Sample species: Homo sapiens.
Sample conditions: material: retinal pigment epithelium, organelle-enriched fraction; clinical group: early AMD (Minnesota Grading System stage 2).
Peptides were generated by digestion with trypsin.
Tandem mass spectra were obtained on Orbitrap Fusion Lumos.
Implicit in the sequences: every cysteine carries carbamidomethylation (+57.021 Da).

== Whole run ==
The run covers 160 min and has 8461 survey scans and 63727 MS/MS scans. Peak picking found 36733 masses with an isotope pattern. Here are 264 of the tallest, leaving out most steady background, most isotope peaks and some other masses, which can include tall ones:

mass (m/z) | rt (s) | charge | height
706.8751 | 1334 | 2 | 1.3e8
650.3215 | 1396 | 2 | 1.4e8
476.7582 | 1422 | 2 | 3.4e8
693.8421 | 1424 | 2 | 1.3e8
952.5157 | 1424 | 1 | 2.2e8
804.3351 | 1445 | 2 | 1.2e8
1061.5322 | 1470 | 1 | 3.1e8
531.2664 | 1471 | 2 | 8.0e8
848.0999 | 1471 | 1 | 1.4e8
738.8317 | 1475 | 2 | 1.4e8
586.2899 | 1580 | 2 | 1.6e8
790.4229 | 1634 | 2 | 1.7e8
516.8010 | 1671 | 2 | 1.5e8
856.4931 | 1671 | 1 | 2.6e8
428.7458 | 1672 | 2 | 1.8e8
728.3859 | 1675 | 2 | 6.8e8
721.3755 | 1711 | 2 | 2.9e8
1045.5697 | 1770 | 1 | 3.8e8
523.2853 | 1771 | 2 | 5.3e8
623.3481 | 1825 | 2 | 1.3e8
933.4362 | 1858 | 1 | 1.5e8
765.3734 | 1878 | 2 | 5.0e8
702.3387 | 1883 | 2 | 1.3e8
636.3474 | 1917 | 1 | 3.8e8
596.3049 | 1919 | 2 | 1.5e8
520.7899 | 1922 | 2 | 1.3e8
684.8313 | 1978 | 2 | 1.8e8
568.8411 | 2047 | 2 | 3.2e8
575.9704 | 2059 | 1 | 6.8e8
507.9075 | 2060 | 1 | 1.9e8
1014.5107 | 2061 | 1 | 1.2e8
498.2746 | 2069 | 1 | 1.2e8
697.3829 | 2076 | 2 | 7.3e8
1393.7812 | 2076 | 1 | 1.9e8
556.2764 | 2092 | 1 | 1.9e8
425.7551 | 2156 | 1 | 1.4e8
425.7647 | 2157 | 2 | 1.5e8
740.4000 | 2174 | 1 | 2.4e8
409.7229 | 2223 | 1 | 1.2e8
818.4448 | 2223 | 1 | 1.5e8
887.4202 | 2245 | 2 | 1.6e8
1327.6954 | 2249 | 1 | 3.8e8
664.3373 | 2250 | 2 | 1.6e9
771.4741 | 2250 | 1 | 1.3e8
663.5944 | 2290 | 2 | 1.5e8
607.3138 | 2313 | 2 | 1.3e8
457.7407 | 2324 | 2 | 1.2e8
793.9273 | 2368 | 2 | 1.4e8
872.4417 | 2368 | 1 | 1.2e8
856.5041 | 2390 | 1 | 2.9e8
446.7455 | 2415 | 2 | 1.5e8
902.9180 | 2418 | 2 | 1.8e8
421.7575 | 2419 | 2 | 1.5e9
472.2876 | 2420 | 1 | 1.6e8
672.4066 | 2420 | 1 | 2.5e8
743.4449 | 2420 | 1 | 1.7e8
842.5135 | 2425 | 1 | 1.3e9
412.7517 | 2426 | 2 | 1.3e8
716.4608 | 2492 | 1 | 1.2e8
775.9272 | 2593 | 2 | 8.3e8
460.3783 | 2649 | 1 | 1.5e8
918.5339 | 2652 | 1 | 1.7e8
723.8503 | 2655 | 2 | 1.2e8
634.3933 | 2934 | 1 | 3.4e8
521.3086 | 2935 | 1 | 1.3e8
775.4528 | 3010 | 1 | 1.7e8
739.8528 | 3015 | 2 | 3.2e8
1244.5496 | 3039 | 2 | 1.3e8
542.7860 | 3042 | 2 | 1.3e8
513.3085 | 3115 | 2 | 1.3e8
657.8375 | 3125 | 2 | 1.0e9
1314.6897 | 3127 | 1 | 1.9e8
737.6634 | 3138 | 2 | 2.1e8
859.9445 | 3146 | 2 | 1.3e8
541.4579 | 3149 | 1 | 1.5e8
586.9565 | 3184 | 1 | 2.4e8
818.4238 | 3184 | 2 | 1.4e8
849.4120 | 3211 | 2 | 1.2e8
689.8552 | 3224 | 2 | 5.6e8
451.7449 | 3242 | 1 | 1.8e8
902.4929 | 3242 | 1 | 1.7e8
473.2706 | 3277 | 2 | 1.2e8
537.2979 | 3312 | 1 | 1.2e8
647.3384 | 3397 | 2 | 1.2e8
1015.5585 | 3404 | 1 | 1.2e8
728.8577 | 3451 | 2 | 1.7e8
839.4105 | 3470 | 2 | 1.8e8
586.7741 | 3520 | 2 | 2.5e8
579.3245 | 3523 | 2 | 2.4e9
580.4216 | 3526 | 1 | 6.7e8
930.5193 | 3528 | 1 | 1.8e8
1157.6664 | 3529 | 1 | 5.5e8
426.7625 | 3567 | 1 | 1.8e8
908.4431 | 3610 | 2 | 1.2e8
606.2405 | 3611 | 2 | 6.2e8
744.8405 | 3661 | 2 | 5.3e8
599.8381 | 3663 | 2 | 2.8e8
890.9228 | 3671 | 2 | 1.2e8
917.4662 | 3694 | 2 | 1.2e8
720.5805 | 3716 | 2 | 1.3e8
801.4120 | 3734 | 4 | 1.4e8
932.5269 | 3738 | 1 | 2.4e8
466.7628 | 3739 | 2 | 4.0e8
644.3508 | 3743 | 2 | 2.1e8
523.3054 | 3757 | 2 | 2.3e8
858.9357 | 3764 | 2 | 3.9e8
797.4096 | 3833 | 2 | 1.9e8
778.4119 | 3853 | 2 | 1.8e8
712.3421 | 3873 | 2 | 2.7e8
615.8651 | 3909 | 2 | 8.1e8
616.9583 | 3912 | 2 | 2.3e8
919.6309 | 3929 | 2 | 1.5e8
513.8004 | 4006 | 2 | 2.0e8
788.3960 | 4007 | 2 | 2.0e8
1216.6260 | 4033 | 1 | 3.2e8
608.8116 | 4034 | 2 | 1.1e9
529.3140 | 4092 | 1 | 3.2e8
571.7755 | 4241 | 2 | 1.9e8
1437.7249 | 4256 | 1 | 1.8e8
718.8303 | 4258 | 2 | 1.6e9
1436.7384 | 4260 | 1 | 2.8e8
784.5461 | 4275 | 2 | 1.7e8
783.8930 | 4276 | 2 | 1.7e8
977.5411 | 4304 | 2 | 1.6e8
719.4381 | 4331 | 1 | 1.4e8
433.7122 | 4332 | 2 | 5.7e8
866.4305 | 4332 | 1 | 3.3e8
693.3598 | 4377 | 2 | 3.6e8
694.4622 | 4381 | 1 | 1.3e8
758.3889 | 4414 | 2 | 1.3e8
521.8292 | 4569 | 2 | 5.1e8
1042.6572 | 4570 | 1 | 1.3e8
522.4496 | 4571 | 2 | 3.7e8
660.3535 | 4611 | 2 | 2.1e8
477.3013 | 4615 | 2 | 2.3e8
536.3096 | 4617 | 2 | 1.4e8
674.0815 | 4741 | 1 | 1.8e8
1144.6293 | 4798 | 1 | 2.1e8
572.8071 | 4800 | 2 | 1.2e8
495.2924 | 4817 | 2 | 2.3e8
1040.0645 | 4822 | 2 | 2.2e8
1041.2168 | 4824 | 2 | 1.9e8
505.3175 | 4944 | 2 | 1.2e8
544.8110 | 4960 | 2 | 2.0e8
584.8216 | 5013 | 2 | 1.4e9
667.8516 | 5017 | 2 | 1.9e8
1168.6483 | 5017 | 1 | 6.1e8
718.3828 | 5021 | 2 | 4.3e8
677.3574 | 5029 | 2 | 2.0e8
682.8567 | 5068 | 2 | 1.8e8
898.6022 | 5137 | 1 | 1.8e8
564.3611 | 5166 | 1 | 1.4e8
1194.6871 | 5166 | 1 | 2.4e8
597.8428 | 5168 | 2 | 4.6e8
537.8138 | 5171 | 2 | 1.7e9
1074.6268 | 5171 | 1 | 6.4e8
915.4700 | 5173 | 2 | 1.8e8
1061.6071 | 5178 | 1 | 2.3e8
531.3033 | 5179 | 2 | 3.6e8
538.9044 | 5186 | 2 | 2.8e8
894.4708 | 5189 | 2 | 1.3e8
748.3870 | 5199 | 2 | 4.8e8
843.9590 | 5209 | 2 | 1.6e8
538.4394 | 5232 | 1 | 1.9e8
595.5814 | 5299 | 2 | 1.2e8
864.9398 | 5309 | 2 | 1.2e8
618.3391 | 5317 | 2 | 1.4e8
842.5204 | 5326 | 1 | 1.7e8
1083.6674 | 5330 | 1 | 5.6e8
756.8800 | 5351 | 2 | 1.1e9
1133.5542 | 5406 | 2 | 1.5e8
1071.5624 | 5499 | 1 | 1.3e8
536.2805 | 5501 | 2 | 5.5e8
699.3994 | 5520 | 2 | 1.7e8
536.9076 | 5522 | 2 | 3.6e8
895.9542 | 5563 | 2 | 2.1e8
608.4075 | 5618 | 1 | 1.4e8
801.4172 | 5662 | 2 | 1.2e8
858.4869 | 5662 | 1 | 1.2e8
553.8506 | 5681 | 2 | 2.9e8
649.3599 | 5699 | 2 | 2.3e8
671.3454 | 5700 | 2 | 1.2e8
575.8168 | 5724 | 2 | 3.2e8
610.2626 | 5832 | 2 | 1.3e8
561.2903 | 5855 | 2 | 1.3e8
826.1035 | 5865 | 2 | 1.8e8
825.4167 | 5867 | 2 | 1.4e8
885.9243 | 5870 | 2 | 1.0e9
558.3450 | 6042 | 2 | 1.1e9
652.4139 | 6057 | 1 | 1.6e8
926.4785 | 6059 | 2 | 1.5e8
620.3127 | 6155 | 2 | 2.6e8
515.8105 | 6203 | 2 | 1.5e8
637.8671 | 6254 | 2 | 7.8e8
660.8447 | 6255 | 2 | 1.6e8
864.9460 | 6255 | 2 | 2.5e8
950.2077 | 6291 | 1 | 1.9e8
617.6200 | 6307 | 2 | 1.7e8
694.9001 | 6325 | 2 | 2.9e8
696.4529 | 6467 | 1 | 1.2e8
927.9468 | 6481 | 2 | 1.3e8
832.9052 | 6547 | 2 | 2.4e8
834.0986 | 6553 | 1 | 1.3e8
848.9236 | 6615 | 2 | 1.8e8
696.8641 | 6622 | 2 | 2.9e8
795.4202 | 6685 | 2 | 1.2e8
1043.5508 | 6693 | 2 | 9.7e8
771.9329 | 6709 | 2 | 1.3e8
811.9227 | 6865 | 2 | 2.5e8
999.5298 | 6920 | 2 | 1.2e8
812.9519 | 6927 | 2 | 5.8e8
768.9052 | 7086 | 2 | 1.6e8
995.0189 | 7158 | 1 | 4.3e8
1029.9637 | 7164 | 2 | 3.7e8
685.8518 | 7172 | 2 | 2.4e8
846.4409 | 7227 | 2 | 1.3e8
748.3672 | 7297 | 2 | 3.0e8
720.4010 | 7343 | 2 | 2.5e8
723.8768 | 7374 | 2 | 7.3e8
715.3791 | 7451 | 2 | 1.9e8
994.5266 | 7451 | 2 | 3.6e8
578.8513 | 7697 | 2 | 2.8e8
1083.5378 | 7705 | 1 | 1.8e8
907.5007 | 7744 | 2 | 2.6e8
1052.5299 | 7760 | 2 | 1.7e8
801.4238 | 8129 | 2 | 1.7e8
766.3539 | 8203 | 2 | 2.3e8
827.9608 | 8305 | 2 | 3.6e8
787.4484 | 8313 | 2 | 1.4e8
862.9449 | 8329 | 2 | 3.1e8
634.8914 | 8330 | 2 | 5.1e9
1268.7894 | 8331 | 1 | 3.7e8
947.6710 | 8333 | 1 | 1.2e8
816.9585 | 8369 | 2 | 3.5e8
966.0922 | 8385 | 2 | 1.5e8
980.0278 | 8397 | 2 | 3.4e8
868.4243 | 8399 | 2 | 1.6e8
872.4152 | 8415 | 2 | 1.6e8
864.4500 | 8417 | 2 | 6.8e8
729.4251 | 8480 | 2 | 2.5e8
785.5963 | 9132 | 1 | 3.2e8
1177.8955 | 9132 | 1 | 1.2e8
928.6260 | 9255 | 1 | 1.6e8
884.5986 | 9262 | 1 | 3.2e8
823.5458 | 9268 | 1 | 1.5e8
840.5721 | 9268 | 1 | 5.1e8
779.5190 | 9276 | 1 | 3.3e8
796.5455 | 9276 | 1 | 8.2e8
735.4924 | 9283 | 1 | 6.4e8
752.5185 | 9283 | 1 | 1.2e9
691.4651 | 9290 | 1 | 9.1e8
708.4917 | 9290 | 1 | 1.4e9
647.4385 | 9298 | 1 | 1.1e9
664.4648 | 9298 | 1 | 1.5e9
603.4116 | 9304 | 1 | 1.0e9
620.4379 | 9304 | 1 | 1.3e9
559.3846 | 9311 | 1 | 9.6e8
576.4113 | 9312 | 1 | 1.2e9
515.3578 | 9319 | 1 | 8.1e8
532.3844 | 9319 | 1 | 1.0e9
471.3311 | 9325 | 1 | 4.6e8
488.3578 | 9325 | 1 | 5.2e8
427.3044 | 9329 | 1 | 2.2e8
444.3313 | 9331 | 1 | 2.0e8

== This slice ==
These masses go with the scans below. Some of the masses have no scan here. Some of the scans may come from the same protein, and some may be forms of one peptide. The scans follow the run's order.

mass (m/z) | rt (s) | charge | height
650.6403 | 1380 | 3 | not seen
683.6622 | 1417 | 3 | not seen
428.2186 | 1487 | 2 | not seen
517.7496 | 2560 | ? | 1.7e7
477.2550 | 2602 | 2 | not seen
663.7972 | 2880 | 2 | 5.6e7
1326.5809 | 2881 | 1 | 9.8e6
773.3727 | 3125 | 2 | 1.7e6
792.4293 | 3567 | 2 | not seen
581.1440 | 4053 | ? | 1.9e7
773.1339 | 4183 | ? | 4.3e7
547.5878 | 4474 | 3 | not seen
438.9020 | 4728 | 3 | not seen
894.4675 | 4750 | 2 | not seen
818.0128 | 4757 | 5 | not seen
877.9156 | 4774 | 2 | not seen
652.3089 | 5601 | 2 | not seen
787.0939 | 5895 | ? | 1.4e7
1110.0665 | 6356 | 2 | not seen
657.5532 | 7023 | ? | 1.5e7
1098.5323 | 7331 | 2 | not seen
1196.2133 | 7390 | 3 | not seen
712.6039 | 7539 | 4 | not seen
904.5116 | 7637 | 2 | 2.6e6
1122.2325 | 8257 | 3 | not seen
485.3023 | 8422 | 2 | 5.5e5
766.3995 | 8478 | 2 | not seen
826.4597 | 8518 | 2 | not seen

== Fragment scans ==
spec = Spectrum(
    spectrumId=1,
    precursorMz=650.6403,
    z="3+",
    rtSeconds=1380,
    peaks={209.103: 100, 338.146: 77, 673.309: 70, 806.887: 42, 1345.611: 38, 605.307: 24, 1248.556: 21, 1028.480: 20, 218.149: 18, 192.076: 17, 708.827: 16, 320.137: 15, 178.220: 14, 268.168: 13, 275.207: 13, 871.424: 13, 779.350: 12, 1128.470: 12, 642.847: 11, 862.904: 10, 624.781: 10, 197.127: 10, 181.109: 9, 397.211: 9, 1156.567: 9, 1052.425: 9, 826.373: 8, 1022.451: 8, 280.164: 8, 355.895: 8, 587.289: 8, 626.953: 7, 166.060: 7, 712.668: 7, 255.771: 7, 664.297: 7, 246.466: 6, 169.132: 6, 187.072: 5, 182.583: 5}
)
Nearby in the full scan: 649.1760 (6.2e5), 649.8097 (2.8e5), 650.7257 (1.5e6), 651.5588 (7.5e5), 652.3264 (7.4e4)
Explained peaks: y2 +AK (218.149) | y11 (1248.556) | y11++ (624.781) | y12 +P (1345.611) | y12++ (673.309) | y13++ +A (708.827) | y15++ +PV (806.887) | b2 +AH (209.103) | b3 +E (338.146) | b6 +PVA (605.307) | y12-H2O++ (664.297) | y16-NH3++ (862.904) | b3-H2O (320.137) | b6-H2O (587.289) | a2 (181.109) | internal PV-CO (169.132) | internal PV (197.127) | internal PVA (268.168)
Possible sequences:
1. AHEPVAPPEDKESESEAK: 90%
Protein: Phosphatidate cytidylyltransferase 2 (CDS2, O95674)

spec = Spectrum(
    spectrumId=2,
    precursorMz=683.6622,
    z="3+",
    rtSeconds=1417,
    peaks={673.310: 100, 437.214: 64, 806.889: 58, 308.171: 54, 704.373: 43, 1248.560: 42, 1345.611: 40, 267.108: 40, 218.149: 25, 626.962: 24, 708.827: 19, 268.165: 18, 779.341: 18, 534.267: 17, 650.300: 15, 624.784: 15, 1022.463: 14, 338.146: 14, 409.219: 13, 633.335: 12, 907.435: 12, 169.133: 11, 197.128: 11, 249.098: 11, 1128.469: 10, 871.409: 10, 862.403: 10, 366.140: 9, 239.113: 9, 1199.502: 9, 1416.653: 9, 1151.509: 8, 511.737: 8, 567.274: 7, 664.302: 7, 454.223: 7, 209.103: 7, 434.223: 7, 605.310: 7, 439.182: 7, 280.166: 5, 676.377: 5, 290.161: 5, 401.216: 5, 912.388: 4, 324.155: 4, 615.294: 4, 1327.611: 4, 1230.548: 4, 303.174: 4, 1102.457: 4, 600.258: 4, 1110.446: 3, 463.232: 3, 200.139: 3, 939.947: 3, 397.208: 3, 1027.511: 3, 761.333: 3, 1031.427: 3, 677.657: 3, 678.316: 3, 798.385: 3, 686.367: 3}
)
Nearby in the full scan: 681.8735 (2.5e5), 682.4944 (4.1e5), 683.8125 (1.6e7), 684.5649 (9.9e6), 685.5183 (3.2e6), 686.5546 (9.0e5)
Compared with scan 1, the neutral mass is about 99.07 Da heavier. Recurring here: scan 1's y2, y11, y11++, y12, y12++, y13++ and y15++. Moved by the same mass: scan 1's b2 to 308.171 (b3 here), b3 to 437.214 (b4 here), b6 to 704.373 (b7 here).
Explained peaks: y2 +AK (218.149) | y4 +SE (434.223) | y6 +SE (650.300) | y7 +E (779.341) | y8 +K (907.435) | y8++ (454.223) | y9 +D (1022.463) | y9++ (511.737) | y10 +E (1151.509) | y11 +P (1248.560) | y11++ (624.784) | y12 +P (1345.611) | y12++ (673.310) | y13 +A (1416.653) | y13++ (708.827) | y15++ +PV (806.889) | y16++ +E (871.409) | y17++ +H (939.947) | y17+++ (626.962) | b3 +VAH (308.171) | b4 +E (437.214) | b5 +P (534.267) | b6 +V (633.335) | b7 +A (704.373) | b8++ +P (401.216) | b10 +PE (1027.511) | y2-H2O (200.139) | y4-NH3++ (209.103) | y7-H2O (761.333) | y11-H2O (1230.548) | y12-H2O (1327.611) | y12-H2O++ (664.302) | y16-H2O++ (862.403) | b3-H2O (290.161) | b7-H2O (686.367) | a4 (409.219) | a7 (676.377) | prec-H2O+++ (677.657) | internal PV-CO (169.133) | internal PV (197.128) | internal HE-CO (239.113) | internal HE-H2O (249.098) | internal HE (267.108) | internal PVA (268.165) | internal PPE (324.155) | internal AHE (338.146) | internal EPVA (397.208) | internal PPED (439.182) | internal HEPV (463.232) | internal PPEDK (567.274)
Possible sequences:
1. VAHEPVAPPEDKESESEAK: 99%
Protein: Phosphatidate cytidylyltransferase 2 (CDS2, O95674)

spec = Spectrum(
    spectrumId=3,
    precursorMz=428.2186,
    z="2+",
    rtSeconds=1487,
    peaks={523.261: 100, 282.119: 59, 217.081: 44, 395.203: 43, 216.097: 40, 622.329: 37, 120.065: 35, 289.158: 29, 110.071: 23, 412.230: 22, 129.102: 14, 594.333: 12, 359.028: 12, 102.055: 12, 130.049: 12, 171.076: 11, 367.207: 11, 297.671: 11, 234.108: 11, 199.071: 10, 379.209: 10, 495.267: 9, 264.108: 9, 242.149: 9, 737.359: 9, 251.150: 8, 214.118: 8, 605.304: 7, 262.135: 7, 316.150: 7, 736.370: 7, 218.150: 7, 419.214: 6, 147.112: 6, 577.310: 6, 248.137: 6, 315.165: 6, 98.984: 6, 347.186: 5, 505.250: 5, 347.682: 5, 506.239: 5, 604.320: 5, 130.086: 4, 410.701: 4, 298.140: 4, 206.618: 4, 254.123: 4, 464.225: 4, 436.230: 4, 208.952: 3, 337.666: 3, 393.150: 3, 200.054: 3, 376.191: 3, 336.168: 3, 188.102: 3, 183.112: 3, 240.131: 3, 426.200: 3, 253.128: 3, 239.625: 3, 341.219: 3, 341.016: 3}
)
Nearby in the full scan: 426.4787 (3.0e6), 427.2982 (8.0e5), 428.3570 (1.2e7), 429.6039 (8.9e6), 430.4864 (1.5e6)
Explained peaks: y1 +T (120.065) | y2 +N (234.108) | b3 +SGH (282.119) | b4 +L (395.203) | b5 +Q (523.261) | b5++ (262.135) | b6 +V (622.329) | b7 +N (736.370) | y1-H2O (102.055) | y2-H2O (216.097) | y2-NH3 (217.081) | y3-H2O (315.165) | y3-NH3 (316.150) | y6-H2O++ (347.186) | y6-NH3++ (347.682) | y7-NH3++ (376.191) | b3-H2O (264.108) | b5-H2O (505.250) | b5-NH3 (506.239) | b5-H2O++ (253.128) | b6-H2O (604.320) | b6-NH3 (605.304) | a3 (254.123) | a4 (367.207) | a5 (495.267) | a6 (594.333) | prec-H2O++ (419.214) | internal VN (214.118) | internal LQ (242.149) | internal HL (251.150) | internal LQV (341.219) | internal HLQ (379.209) | internal GHLQ (436.230) | immonium H (110.071)
Possible sequences:
1. SGHLQVNT: 98%
Protein: RPE-retinal G protein-coupled receptor (RGR, P47804)

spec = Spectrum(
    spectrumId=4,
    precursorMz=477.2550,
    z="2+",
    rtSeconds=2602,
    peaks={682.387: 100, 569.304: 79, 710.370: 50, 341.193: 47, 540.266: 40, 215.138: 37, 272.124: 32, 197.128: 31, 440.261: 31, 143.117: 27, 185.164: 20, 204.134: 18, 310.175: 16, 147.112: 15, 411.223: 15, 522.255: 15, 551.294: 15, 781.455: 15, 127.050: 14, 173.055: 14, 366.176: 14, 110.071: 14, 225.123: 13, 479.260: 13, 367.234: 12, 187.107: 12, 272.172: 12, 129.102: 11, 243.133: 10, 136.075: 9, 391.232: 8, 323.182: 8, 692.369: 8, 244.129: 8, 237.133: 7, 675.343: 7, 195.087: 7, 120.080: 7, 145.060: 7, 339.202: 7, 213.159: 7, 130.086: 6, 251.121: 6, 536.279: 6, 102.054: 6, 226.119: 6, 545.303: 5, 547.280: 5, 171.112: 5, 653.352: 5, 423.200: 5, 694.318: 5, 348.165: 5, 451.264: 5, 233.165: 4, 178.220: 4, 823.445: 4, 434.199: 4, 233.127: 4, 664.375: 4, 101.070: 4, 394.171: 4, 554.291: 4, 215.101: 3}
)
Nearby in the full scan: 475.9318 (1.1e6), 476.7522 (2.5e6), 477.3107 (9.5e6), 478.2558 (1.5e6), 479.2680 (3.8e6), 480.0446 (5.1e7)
Explained peaks: y1 +K (147.112) | y2 +G (204.134) | y3 +H (341.193) | y4 +V (440.261) | y5 +E (569.304) | y6 +I (682.387) | y7 +V (781.455) | y7++ (391.232) | b2 +GD (173.055) | b3 +V (272.124) | y1-H2O (129.102) | y1-NH3 (130.086) | y2-NH3 (187.107) | y3-H2O (323.182) | y5-H2O (551.294) | y6-H2O (664.375) | a2 (145.060) | a3 (244.129) | internal VI-CO (185.164) | internal HG (195.087) | internal VI (213.159) | internal DV (215.101) | internal IE-CO (215.138) | internal IE-H2O (225.123) | internal VH (237.133) | internal IE (243.133) | internal EVH-H2O (348.165) | internal EVH (366.176) | internal EVHG (423.200) | internal IEVH (479.260) | immonium E (102.054) | immonium H (110.071)
Possible sequences:
1. GDVIEVHGK: 99%
Protein: Alpha-crystallin B chain (CRYAB, P02511)

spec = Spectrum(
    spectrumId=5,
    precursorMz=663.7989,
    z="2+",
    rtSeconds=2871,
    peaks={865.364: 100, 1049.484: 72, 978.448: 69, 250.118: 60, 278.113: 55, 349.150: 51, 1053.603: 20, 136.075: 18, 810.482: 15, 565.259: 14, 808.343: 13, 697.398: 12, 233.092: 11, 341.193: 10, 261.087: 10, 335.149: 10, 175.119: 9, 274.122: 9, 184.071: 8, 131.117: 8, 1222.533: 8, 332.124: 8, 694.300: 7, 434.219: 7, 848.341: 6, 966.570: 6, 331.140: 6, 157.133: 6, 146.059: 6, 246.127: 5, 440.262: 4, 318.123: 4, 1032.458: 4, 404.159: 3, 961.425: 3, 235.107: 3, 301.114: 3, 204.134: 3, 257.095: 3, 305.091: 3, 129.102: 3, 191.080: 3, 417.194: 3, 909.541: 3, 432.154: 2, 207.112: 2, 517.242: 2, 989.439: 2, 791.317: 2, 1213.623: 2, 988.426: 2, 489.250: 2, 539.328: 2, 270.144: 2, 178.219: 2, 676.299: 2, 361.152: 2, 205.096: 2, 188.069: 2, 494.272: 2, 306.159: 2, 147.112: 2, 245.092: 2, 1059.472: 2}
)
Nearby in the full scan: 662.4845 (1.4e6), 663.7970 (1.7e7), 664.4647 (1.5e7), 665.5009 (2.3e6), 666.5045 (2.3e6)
Explained peaks: y1 +R (175.119) | y2 +C (335.149) | y3 +V (434.219) | y4 +M (565.259) | y5 +E (694.300) | y6 +N (808.343) | y7 +G (865.364) | y8 +L (978.448) | y9 +A (1049.484) | b2 +NY (278.113) | b3 +A (349.150) | y2-NH3 (318.123) | y3-NH3 (417.194) | y6-NH3 (791.317) | y7-NH3 (848.341) | y8-NH3 (961.425) | y9-NH3 (1032.458) | b2-NH3 (261.087) | b3-H2O (331.140) | b3-NH3 (332.124) | a2 (250.118) | internal YA-CO (207.112) | internal YA (235.107) | internal GNE (301.114) | internal GNEM (432.154) | immonium Y (136.075)
Possible sequences:
1. NYALGNEMVCR: 99%
Protein: RPE-retinal G protein-coupled receptor (RGR, P47804)

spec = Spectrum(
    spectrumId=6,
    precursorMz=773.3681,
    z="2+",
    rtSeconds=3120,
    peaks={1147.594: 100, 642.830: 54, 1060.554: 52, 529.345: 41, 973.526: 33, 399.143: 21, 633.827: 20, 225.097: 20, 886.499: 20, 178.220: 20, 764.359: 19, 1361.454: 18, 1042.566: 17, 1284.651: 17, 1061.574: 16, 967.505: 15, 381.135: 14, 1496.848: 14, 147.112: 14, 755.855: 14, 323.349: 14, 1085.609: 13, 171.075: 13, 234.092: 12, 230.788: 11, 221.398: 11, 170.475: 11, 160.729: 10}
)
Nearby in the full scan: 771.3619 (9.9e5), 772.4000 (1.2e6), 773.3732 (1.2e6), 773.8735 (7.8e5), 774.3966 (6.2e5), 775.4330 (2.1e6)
Explained peaks: y5 (529.345) | y8 +IED (886.499) | y9 +S (973.526) | y10 +S (1060.554) | y11 +S (1147.594) | y12 +H (1284.651) | y12++ (642.830) | b3 +CTH (399.143) | y12-H2O++ (633.827) | b3-H2O (381.135) | a2 (234.092) | prec-H2O++ (764.359) | internal HS (225.097)
Possible sequences:
1. CTHSSSIEDLALGR: 90%
Protein: Glycoprotein-N-acetylgalactosamine 3-beta-galactosyltransferase 1 (C1GALT1, Q9NS00)

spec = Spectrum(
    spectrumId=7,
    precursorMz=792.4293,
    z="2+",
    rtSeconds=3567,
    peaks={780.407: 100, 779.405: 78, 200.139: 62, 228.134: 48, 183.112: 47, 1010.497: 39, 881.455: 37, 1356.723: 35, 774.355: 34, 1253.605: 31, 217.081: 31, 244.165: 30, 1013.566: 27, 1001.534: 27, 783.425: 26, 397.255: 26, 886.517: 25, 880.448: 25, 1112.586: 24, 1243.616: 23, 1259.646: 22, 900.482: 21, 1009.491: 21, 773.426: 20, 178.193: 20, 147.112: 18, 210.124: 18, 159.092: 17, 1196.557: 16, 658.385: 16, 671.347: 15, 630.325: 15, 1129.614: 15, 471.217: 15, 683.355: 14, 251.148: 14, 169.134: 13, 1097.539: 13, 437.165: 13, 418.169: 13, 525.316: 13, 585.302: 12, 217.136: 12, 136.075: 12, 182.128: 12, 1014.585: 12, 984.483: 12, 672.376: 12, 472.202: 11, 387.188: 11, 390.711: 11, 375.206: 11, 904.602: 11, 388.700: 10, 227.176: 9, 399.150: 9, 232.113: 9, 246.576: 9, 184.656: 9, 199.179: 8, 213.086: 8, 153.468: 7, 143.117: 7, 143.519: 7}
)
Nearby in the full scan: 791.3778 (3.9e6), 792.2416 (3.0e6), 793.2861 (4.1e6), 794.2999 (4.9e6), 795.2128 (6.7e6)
Explained peaks: y1 +K (147.112) | y3 +HI (397.255) | y4 +Q (525.316) | y5 +F (672.376) | y6 +T (773.426) | y7 +L (886.517) | y8 +D (1001.534) | y9 +Q (1129.614) | y11 +LN (1356.723) | b2 +QV (228.134) | y9-NH3 (1112.586) | b2-H2O (210.124) | a2 (200.139) | prec-H2O++ (783.425) | internal LNQD (471.217)
Possible sequences:
1. QVLNQDLTFQHIK: 99%
Protein: Lysophospholipase-like protein 1 (LYPLAL1, Q5VWZ2)

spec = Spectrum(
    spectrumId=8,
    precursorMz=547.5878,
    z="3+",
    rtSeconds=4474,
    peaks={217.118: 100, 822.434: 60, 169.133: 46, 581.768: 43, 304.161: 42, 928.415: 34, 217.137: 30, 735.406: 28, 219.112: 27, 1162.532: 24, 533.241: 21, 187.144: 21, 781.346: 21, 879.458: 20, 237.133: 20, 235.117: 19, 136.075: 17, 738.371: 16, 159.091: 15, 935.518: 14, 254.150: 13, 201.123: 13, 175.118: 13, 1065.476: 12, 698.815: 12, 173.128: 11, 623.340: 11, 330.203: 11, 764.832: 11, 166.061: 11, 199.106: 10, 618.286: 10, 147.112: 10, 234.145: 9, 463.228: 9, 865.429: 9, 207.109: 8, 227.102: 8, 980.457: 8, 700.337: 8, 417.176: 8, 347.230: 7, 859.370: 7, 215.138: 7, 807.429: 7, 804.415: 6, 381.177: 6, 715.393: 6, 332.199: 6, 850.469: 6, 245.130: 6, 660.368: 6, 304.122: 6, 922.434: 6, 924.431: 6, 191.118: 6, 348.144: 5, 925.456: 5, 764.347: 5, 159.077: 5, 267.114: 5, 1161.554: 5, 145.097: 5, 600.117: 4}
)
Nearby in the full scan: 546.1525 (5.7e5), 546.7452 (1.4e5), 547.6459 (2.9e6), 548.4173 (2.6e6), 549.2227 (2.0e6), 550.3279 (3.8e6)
Explained peaks: y1 +R (175.118) | y2 +E (304.161) | y5 +QAD (618.286) | y6 +Y (781.346) | y7 +F (928.415) | y8 +H (1065.476) | y8++ (533.241) | y9 +P (1162.532) | y9++ (581.768) | y11++ +SF (698.815) | y12++ +M (764.347) | b2 +IM (245.130) | a2 (217.137) | immonium Y (136.075)
Possible sequences:
1. IMSFPHFYQADER: 99%
Protein: Lysosome membrane protein 2 (SCARB2, Q14108)

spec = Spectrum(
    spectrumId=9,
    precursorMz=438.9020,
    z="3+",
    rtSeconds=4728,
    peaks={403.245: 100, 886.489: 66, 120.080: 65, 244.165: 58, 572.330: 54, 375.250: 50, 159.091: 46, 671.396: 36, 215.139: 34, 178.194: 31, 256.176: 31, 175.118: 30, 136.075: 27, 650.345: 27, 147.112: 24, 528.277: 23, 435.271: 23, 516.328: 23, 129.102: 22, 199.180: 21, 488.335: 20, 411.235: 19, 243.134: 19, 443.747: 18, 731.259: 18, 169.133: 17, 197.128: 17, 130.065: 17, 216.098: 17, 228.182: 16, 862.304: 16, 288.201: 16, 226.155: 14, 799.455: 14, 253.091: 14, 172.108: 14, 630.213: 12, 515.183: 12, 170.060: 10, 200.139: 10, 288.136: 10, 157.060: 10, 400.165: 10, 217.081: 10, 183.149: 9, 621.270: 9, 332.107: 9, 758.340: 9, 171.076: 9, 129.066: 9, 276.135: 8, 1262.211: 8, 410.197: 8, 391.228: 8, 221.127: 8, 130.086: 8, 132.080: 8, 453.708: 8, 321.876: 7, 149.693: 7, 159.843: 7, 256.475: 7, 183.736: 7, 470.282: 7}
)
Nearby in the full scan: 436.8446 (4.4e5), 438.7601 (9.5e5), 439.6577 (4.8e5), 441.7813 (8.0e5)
Explained peaks: y1 +R (175.118) | y2 +L (288.201) | y3 +F (435.271) | y4 +H (572.330) | y5 +V (671.396) | y6 +Q (799.455) | y7 +S (886.489) | y7++ (443.747) | b2 +IE (243.134) | y8-NH3++ (528.277) | a2 (215.139) | immonium F (120.080) | immonium W (159.091)
Possible sequences:
1. IEWSQVHFLR: 99%
Protein: Lysosome membrane protein 2 (SCARB2, Q14108)

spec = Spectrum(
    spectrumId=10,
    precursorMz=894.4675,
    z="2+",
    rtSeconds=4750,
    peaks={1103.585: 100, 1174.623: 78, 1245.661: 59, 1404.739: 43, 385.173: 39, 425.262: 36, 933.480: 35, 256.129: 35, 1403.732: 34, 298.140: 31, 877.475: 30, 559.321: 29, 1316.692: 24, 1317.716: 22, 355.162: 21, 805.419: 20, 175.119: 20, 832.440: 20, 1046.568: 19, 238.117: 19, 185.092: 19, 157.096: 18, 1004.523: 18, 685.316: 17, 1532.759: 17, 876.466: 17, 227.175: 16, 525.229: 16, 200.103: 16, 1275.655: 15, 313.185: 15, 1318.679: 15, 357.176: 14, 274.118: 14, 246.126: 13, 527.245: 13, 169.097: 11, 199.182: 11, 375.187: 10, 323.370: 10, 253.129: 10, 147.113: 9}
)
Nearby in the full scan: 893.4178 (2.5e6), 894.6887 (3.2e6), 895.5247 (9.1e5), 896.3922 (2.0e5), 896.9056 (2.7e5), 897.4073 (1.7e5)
Explained peaks: y1 +K (147.113) | y9 (805.419) | y10 +A (876.466) | y11 +Q (1004.523) | y12 +V (1103.585) | y14 +AT (1275.655) | y15 +E (1404.739) | b2 +QA (200.103) | b3 +L (313.185)
Possible sequences:
1. QALAEATVQAAGMAATGVK: 95%
Protein: Intermembrane lipid transfer protein VPS13A (VPS13A, Q96RL7)

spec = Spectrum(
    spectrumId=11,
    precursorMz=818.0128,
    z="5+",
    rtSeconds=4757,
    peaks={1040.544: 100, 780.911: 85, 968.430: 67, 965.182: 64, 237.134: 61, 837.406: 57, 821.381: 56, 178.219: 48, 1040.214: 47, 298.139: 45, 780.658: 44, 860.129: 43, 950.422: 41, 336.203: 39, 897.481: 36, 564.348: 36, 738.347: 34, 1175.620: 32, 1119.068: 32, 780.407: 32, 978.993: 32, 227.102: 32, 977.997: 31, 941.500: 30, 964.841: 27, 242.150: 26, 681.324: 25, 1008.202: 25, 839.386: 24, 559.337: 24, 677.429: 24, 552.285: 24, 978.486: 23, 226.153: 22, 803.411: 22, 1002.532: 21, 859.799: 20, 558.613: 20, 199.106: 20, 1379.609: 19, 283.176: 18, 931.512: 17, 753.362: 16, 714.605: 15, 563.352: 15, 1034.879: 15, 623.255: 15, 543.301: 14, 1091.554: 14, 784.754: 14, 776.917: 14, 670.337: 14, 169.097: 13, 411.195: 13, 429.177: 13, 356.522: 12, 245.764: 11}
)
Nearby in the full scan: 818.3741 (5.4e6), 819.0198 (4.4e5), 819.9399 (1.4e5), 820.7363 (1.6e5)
Explained peaks: y5 (559.337) | y7 +ED (803.411) | y8 +K (931.512) | y9 +A (1002.532) | y14++ (753.362) | y16++ +PA (837.406) | y16+++ (558.613) | y19++ +PAL (977.997) | y22++ +GPK (1119.068) | y23++ +L (1175.620) | y25+++ +QV (859.799) | y26+++ +L (897.481) | y28+++ +AM (964.841) | y30+++ +PE (1040.214) | b2 +VH (237.134) | b3 +V (336.203) | b5 +SE (552.285) | b6 +E (681.324) | b7 +G (738.347) | b8 +T (839.386) | b9 +E (968.430) | b8-H2O (821.381) | b8-H2O++ (411.195) | b9-H2O (950.422) | internal PA (169.097) | internal EP-CO (199.106) | internal PK (226.153) | internal EP (227.102) | internal LQ (242.150) | internal GPK (283.176) | internal PEA (298.139) | internal PEAM (429.177) | y25+++ isotope (860.129) | y28+++ isotope (965.182) | y30+++ isotope (1040.544)
Possible sequences:
1. VHVSEEGTEPEAMLQVLGPKPALPAGTEDTAKEDAANRK: 99%
Protein: Gelsolin (GSN, P06396)

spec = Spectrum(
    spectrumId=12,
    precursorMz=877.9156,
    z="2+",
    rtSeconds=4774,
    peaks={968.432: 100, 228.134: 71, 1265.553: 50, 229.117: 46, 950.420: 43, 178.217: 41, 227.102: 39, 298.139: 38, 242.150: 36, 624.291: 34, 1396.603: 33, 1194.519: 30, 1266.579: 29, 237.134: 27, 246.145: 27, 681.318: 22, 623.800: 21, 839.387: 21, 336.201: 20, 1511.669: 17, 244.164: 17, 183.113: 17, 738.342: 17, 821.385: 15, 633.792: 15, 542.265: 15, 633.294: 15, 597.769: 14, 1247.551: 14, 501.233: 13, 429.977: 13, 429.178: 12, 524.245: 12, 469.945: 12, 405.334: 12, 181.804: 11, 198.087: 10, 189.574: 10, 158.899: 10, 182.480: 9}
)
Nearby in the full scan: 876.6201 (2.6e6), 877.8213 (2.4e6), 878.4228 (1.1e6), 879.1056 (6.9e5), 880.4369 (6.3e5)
Relative to scan 11, the neutral mass is about 2331.21 Da lighter. The peaks in common include scan 11's b2, b3, b6, b7, b8 and b9.
Explained peaks: y2 +QV (246.145) | b2 +VH (237.134) | b3 +V (336.201) | b6 +SEE (681.318) | b7 +G (738.342) | b8 +T (839.387) | b9 +E (968.432) | b11 +PE (1194.519) | b11++ (597.769) | b12 +A (1265.553) | b12++ (633.294) | b13 +M (1396.603) | y2-H2O (228.134) | y2-NH3 (229.117) | b8-H2O (821.385) | b9-H2O (950.420) | b10-H2O++ (524.245) | b12-H2O (1247.551) | internal EP (227.102) | internal LQ (242.150) | internal PEA (298.139) | internal PEAM (429.178) | internal PEAML (542.265) | b12++ isotope (633.792)
Possible sequences:
1. VHVSEEGTEPEAMLQV: 99%
Protein: Gelsolin (GSN, P06396)

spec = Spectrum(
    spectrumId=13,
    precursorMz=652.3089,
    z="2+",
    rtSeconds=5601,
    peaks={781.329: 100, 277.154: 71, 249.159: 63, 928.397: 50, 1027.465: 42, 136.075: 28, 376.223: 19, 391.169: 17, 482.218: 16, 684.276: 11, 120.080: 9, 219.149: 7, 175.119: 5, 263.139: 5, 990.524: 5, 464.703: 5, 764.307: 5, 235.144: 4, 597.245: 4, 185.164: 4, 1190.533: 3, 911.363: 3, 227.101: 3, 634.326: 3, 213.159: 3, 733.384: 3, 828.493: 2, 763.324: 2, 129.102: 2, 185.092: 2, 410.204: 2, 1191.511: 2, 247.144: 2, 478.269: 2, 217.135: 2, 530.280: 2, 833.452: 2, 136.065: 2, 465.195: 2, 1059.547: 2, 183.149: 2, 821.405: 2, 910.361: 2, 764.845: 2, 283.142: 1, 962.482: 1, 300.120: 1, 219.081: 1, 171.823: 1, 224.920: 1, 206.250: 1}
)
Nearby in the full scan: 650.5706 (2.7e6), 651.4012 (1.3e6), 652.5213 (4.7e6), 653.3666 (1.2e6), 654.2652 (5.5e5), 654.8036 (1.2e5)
Explained peaks: y1 +R (175.119) | y3 +FC (482.218) | y4 +D (597.245) | y5 +S (684.276) | y6 +P (781.329) | y6++ (391.169) | y7 +F (928.397) | y7++ (464.703) | y8 +V (1027.465) | y9 +Y (1190.533) | b2 +LY (277.154) | b3 +V (376.223) | y3-NH3 (465.195) | y6-H2O (763.324) | y6-NH3 (764.307) | y7-NH3 (911.363) | a2 (249.159) | internal PS (185.092) | internal VF-CO (219.149) | internal YV-CO (235.144) | internal VF (247.144) | internal YV (263.139) | internal PSD (300.120) | internal YVF (410.204) | immonium F (120.080) | immonium Y (136.075)
Possible sequences:
1. LYVFPSDFCR: 99%
Protein: Lysosome membrane protein 2 (SCARB2, Q14108)

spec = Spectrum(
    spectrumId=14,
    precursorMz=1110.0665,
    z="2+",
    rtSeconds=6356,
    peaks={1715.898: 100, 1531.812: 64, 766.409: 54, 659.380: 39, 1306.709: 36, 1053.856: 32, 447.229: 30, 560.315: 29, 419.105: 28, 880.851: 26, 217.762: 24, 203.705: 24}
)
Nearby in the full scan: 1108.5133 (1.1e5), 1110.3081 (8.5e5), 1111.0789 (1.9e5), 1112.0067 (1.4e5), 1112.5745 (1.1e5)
Explained peaks: y4 (447.229) | y5 +L (560.315) | y6 +V (659.380) | y12 (1306.709) | y14 +PQ (1531.812) | y14++ (766.409) | y16 +PS (1715.898)
Possible sequences:
1. TSSDLPSPQGSNYLIVLGSQR: 90%
Protein: Pyridoxal kinase (PDXK, O00764)

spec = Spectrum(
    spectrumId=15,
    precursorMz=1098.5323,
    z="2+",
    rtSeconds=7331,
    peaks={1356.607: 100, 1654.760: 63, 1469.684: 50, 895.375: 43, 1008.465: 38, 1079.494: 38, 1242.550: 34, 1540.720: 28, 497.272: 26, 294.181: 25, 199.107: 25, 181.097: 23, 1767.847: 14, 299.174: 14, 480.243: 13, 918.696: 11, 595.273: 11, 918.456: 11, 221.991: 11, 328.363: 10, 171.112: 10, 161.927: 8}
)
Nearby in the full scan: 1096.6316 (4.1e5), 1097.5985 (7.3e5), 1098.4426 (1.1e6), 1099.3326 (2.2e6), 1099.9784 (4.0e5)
Explained peaks: y4 (595.273) | y7 +GNE (895.375) | y8 +L (1008.465) | y9 +A (1079.494) | y10 +Y (1242.550) | y11 +N (1356.607) | y12 +I (1469.684) | y13 +A (1540.720) | y14 +N (1654.760) | y15 +I (1767.847) | internal LG (171.112) | internal PT-H2O (181.097) | internal PT (199.107) | internal PTINA (497.272)
Possible sequences:
1. MVPTINAINYALGNEM[+15.9949]VCR[+14.0157]: 45%
2. MVPTINAINYALGNE[+14.0157]M[+15.9949]VCR: 45%
Protein: RPE-retinal G protein-coupled receptor (RGR, P47804)

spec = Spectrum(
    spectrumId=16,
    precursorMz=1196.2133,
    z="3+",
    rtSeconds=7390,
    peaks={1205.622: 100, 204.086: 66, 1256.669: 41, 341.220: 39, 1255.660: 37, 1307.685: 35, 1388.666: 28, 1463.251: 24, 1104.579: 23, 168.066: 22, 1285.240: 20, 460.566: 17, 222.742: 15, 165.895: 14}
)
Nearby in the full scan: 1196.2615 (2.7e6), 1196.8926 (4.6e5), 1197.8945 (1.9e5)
Explained peaks: y8 (1104.579) | y9 +T (1205.622)
Possible sequences:
1. FCMDGVQTALRSEDYEQAAAHTHRYLCLDK at M+1: 60%
2. PSGKCFFQGDHGFDNKVNSMQTVFVGYGSTFK: 15%
Protein: Conserved oligomeric Golgi complex subunit 4 (COG4, Q9H9E3), if the peptide is right

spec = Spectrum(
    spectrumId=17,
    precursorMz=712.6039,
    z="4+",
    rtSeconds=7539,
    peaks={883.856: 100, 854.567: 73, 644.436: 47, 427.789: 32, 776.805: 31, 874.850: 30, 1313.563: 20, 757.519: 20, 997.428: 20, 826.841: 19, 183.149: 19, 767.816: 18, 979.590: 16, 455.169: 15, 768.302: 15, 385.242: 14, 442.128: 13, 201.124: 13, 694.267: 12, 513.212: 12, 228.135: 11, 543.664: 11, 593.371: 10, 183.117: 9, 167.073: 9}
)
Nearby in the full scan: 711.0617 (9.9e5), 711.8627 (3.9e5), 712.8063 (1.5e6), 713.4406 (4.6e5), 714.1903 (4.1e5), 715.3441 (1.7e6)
Explained peaks: y6 (644.436) | y7 +L (757.519) | y8 +P (854.567) | y8++ (427.789) | b4 (455.169) | b13++ (776.805) | b15++ +VD (883.856) | b17++ +IN (997.428) | b12-H2O++ (694.267) | b13-H2O++ (767.816) | b13-NH3++ (768.302) | b15-H2O++ (874.850) | internal IN (228.135) | internal LTGI (385.242)
Possible sequences:
1. EGMHPNQEDHETFVDINPLTGIILK: 90%
Protein: Lysosome membrane protein 2 (SCARB2, Q14108)

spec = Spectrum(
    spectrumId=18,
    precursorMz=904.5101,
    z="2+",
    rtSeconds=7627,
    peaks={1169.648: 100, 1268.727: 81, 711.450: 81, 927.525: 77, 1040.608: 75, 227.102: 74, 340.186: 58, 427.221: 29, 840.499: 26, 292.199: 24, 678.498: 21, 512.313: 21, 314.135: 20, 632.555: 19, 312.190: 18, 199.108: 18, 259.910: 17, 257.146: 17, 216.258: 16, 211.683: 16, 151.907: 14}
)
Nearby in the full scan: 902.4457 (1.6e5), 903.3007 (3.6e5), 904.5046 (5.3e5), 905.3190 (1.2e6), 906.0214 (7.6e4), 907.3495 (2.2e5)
Explained peaks: y6 (711.450) | y7 +E (840.499) | y8 +S (927.525) | y9 +L (1040.608) | y10 +E (1169.648) | y11 +V (1268.727) | b4 (427.221) | internal PE-CO (199.108) | internal PE (227.102) | internal SPE (314.135) | internal PEI (340.186)
Possible sequences:
1. LSPEIVELSEPLQVVR: 90%
Protein: Transmembrane prolyl 4-hydroxylase (P4HTM, Q9NXG6)

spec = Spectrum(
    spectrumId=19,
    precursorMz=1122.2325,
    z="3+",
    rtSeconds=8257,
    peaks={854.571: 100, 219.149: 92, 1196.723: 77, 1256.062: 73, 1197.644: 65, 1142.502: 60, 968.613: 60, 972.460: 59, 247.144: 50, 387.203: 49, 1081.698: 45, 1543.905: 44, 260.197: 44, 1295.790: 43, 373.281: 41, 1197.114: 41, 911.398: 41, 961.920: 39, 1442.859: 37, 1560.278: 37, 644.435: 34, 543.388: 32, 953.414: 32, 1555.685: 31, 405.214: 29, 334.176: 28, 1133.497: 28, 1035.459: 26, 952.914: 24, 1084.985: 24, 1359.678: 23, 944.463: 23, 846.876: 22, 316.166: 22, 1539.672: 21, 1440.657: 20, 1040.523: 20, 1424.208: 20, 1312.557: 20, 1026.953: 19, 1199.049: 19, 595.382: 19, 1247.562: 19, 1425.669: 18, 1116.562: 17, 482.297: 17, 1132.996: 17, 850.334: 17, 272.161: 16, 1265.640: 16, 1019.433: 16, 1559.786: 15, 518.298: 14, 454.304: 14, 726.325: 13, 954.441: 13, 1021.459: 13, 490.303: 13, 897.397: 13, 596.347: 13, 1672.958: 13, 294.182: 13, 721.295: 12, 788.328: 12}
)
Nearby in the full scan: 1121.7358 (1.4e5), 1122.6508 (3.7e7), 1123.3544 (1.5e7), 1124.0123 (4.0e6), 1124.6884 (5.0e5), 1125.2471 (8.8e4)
Against scan 17, the neutral mass is about 517.29 Da heavier. Shared peaks include scan 17's y6 and y8. Moved by the same mass, divided by the ion's charge: scan 17's b4 to 972.460 (b9 here), b13++ to 1035.459 (b18++ here), b15++ to 1142.502 (b20++ here), b17++ to 1256.062 (b22++ here).
Explained peaks: y2 +LK (260.197) | y3 +I (373.281) | y5 +GI (543.388) | y6 +T (644.435) | y8 +PL (854.571) | y9 +N (968.613) | y10 +I (1081.698) | y11 +D (1196.723) | y12 +V (1295.790) | y13 +F (1442.859) | y14 +T (1543.905) | y15 +E (1672.958) | y21++ (1197.114) | y22++ +H (1265.640) | y24++ +GM (1359.678) | y25++ +E (1424.208) | y28++ +SAI (1559.786) | b2 +FV (247.144) | b3 +S (334.176) | b4 +A (405.214) | b5 +I (518.298) | b9 (972.460) | b13 (1440.657) | b14 +D (1555.685) | b15++ +H (846.876) | b16++ +E (911.398) | b17++ +T (961.920) | b18++ +F (1035.459) | b19++ +V (1084.985) | b20++ +D (1142.502) | b21++ +I (1199.049) | b22++ +N (1256.062) | b3-H2O (316.166) | b4-H2O (387.203) | b9-H2O (954.441) | b17-H2O++ (952.914) | b17-NH3++ (953.414) | b20-H2O++ (1133.497) | b22-NH3++ (1247.562) | a2 (219.149) | a5 (490.303) | a9 (944.463) | prec-NH3+++ (1116.562) | internal SAI (272.161) | internal PLTGI (482.297) | internal PLTGII (595.382) | internal PNQEDH (721.295) | y28++ isotope (1560.278)
Possible sequences:
1. FVSAIEGMHPNQEDHETFVDINPLTGIILK: 99%
Protein: Lysosome membrane protein 2 (SCARB2, Q14108)

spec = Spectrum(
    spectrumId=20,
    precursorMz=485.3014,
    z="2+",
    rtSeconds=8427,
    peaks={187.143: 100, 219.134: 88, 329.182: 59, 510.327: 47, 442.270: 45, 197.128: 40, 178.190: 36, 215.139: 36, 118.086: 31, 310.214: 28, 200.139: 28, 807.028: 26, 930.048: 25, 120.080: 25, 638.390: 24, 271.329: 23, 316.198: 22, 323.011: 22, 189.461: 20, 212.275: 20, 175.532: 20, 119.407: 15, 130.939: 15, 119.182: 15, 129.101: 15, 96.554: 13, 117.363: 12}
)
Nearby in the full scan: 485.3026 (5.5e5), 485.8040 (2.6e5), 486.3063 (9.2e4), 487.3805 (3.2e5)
Explained peaks: y1 +V (118.086) | y2 +T (219.134) | b2 +TL (215.139) | b3 +N (329.182) | b4 +I (442.270) | b6 +PV (638.390) | y5-H2O (510.327) | b2-H2O (197.128) | a2 (187.143) | internal IPV (310.214)
Possible sequences:
1. TLNIPVLTV: 99%
Protein: Lysosome membrane protein 2 (SCARB2, Q14108)

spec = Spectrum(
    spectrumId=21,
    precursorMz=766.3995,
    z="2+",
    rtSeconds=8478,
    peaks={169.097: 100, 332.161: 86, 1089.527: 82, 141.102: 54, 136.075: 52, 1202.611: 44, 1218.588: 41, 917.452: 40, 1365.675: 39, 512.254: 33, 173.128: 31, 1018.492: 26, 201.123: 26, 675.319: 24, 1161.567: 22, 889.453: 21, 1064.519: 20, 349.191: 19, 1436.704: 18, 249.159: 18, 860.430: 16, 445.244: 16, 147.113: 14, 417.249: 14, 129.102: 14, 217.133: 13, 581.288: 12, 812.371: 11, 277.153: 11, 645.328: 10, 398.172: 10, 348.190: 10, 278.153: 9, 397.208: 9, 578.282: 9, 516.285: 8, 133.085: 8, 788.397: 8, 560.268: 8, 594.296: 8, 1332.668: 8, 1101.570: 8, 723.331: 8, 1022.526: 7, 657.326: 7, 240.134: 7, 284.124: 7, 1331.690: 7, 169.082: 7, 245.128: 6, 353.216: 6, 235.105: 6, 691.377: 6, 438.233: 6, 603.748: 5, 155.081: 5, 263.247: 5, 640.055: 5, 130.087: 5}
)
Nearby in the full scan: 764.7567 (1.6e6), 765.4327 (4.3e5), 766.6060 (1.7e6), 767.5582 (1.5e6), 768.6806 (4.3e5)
Explained peaks: y1 +K (147.113) | y4 +SGF (438.233) | y8 (860.430) | y9 +G (917.452) | y10 +F (1064.519) | y11 +P (1161.567) | y11++ (581.288) | y12 +G (1218.588) | y13 +I (1331.690) | b2 +SL (201.123) | y1-H2O (129.102) | y1-NH3 (130.087) | y2-NH3 (277.153) | b4-H2O (353.216) | a2 (173.128)
Possible sequences:
1. SLIGPFGGFFASGFK: 99%
Protein: Phosphatidate cytidylyltransferase 2 (CDS2, O95674) (or a close relative)

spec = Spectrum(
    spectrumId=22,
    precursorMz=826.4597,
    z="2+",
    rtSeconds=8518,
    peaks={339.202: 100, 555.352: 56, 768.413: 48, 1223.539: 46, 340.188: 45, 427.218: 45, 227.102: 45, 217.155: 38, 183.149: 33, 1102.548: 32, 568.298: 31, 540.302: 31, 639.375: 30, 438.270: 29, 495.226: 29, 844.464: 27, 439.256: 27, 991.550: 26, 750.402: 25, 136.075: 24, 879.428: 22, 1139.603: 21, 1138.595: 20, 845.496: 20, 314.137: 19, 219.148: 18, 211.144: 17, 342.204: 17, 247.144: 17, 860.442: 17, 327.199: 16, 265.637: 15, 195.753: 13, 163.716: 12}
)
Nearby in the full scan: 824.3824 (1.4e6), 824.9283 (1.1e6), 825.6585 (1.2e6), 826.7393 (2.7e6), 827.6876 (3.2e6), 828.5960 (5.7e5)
Explained peaks: y2 +VV (217.155) | y5 +PLQ (555.352) | b4 (427.218) | b5 +I (540.302) | b6 +V (639.375) | b7 +E (768.413) | b7-H2O (750.402) | internal SPE (314.137) | internal PLQ (339.202) | internal PEI (340.188) | internal EIV (342.204) | internal PLQV (438.270) | internal PEIV (439.256) | internal PEIVE (568.298)
Possible sequences:
1. LSPEIVELSEPLQVV: 90%
Protein: Transmembrane prolyl 4-hydroxylase (P4HTM, Q9NXG6)

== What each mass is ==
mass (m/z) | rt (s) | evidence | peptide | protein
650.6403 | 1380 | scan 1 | AHEPVAPPEDKESESEAK | CDS2
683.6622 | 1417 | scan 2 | VAHEPVAPPEDKESESEAK | CDS2
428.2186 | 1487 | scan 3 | SGHLQVNT | RGR
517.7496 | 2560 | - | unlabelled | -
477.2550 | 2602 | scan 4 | GDVIEVHGK | CRYAB
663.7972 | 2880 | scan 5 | NYALGNEMVCR | RGR
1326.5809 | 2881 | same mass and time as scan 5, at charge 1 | NYALGNEMVCR | RGR
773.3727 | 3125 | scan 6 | CTHSSSIEDLALGR | C1GALT1
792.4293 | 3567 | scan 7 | QVLNQDLTFQHIK | LYPLAL1
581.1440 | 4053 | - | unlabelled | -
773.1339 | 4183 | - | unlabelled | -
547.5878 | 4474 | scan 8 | IMSFPHFYQADER | SCARB2
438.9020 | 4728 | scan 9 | IEWSQVHFLR | SCARB2
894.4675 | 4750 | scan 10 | QALAEATVQAAGMAATGVK | VPS13A
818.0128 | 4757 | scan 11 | VHVSEEGTEPEAMLQVLGPKPALPAGTEDTAKEDAANRK | GSN
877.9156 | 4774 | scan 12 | VHVSEEGTEPEAMLQV | GSN
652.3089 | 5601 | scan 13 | LYVFPSDFCR | SCARB2
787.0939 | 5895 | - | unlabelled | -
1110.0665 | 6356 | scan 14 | TSSDLPSPQGSNYLIVLGSQR | PDXK
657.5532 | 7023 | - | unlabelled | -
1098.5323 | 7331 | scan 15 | MVPTINAINYALGNEM[+15.9949]VCR[+14.0157] (site uncertain) | RGR
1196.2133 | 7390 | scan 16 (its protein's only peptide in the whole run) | FCMDGVQTALRSEDYEQAAAHTHRYLCLDK at M+1 (uncertain) | COG4, if the peptide is right (rests on one peptide)
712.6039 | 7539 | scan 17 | EGMHPNQEDHETFVDINPLTGIILK | SCARB2
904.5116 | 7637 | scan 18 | LSPEIVELSEPLQVVR | P4HTM
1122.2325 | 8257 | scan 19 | FVSAIEGMHPNQEDHETFVDINPLTGIILK | SCARB2
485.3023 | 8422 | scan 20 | TLNIPVLTV | SCARB2
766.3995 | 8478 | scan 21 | SLIGPFGGFFASGFK | CDS2 (or a close relative)
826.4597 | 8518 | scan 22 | LSPEIVELSEPLQVV | P4HTM

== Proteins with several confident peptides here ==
- Scans 1, 2 and 21: 3 peptides of Phosphatidate cytidylyltransferase 2 (CDS2, O95674). These scans cover residues 8-26 and 347-361 of its 445 residues. 1 of the peptides could also come from a close relative.
- Scans 3, 5 and 15: 3 peptides of RPE-retinal G protein-coupled receptor (RGR, P47804). These scans cover residues 206-213 and 256-274 of its 291 residues.
- Scans 8, 9, 13, 17, 19 and 20: 6 peptides of Lysosome membrane protein 2 (SCARB2, Q14108). These scans cover residues 135-153, 266-275 and 336-378 of its 478 residues.
- Scans 11 and 12: 2 peptides of Gelsolin (GSN, P06396). These scans cover residues 258-296 of its 782 residues.
- Scans 18 and 22: 2 peptides of Transmembrane prolyl 4-hydroxylase (P4HTM, Q9NXG6). These scans cover residues 303-318 of its 502 residues.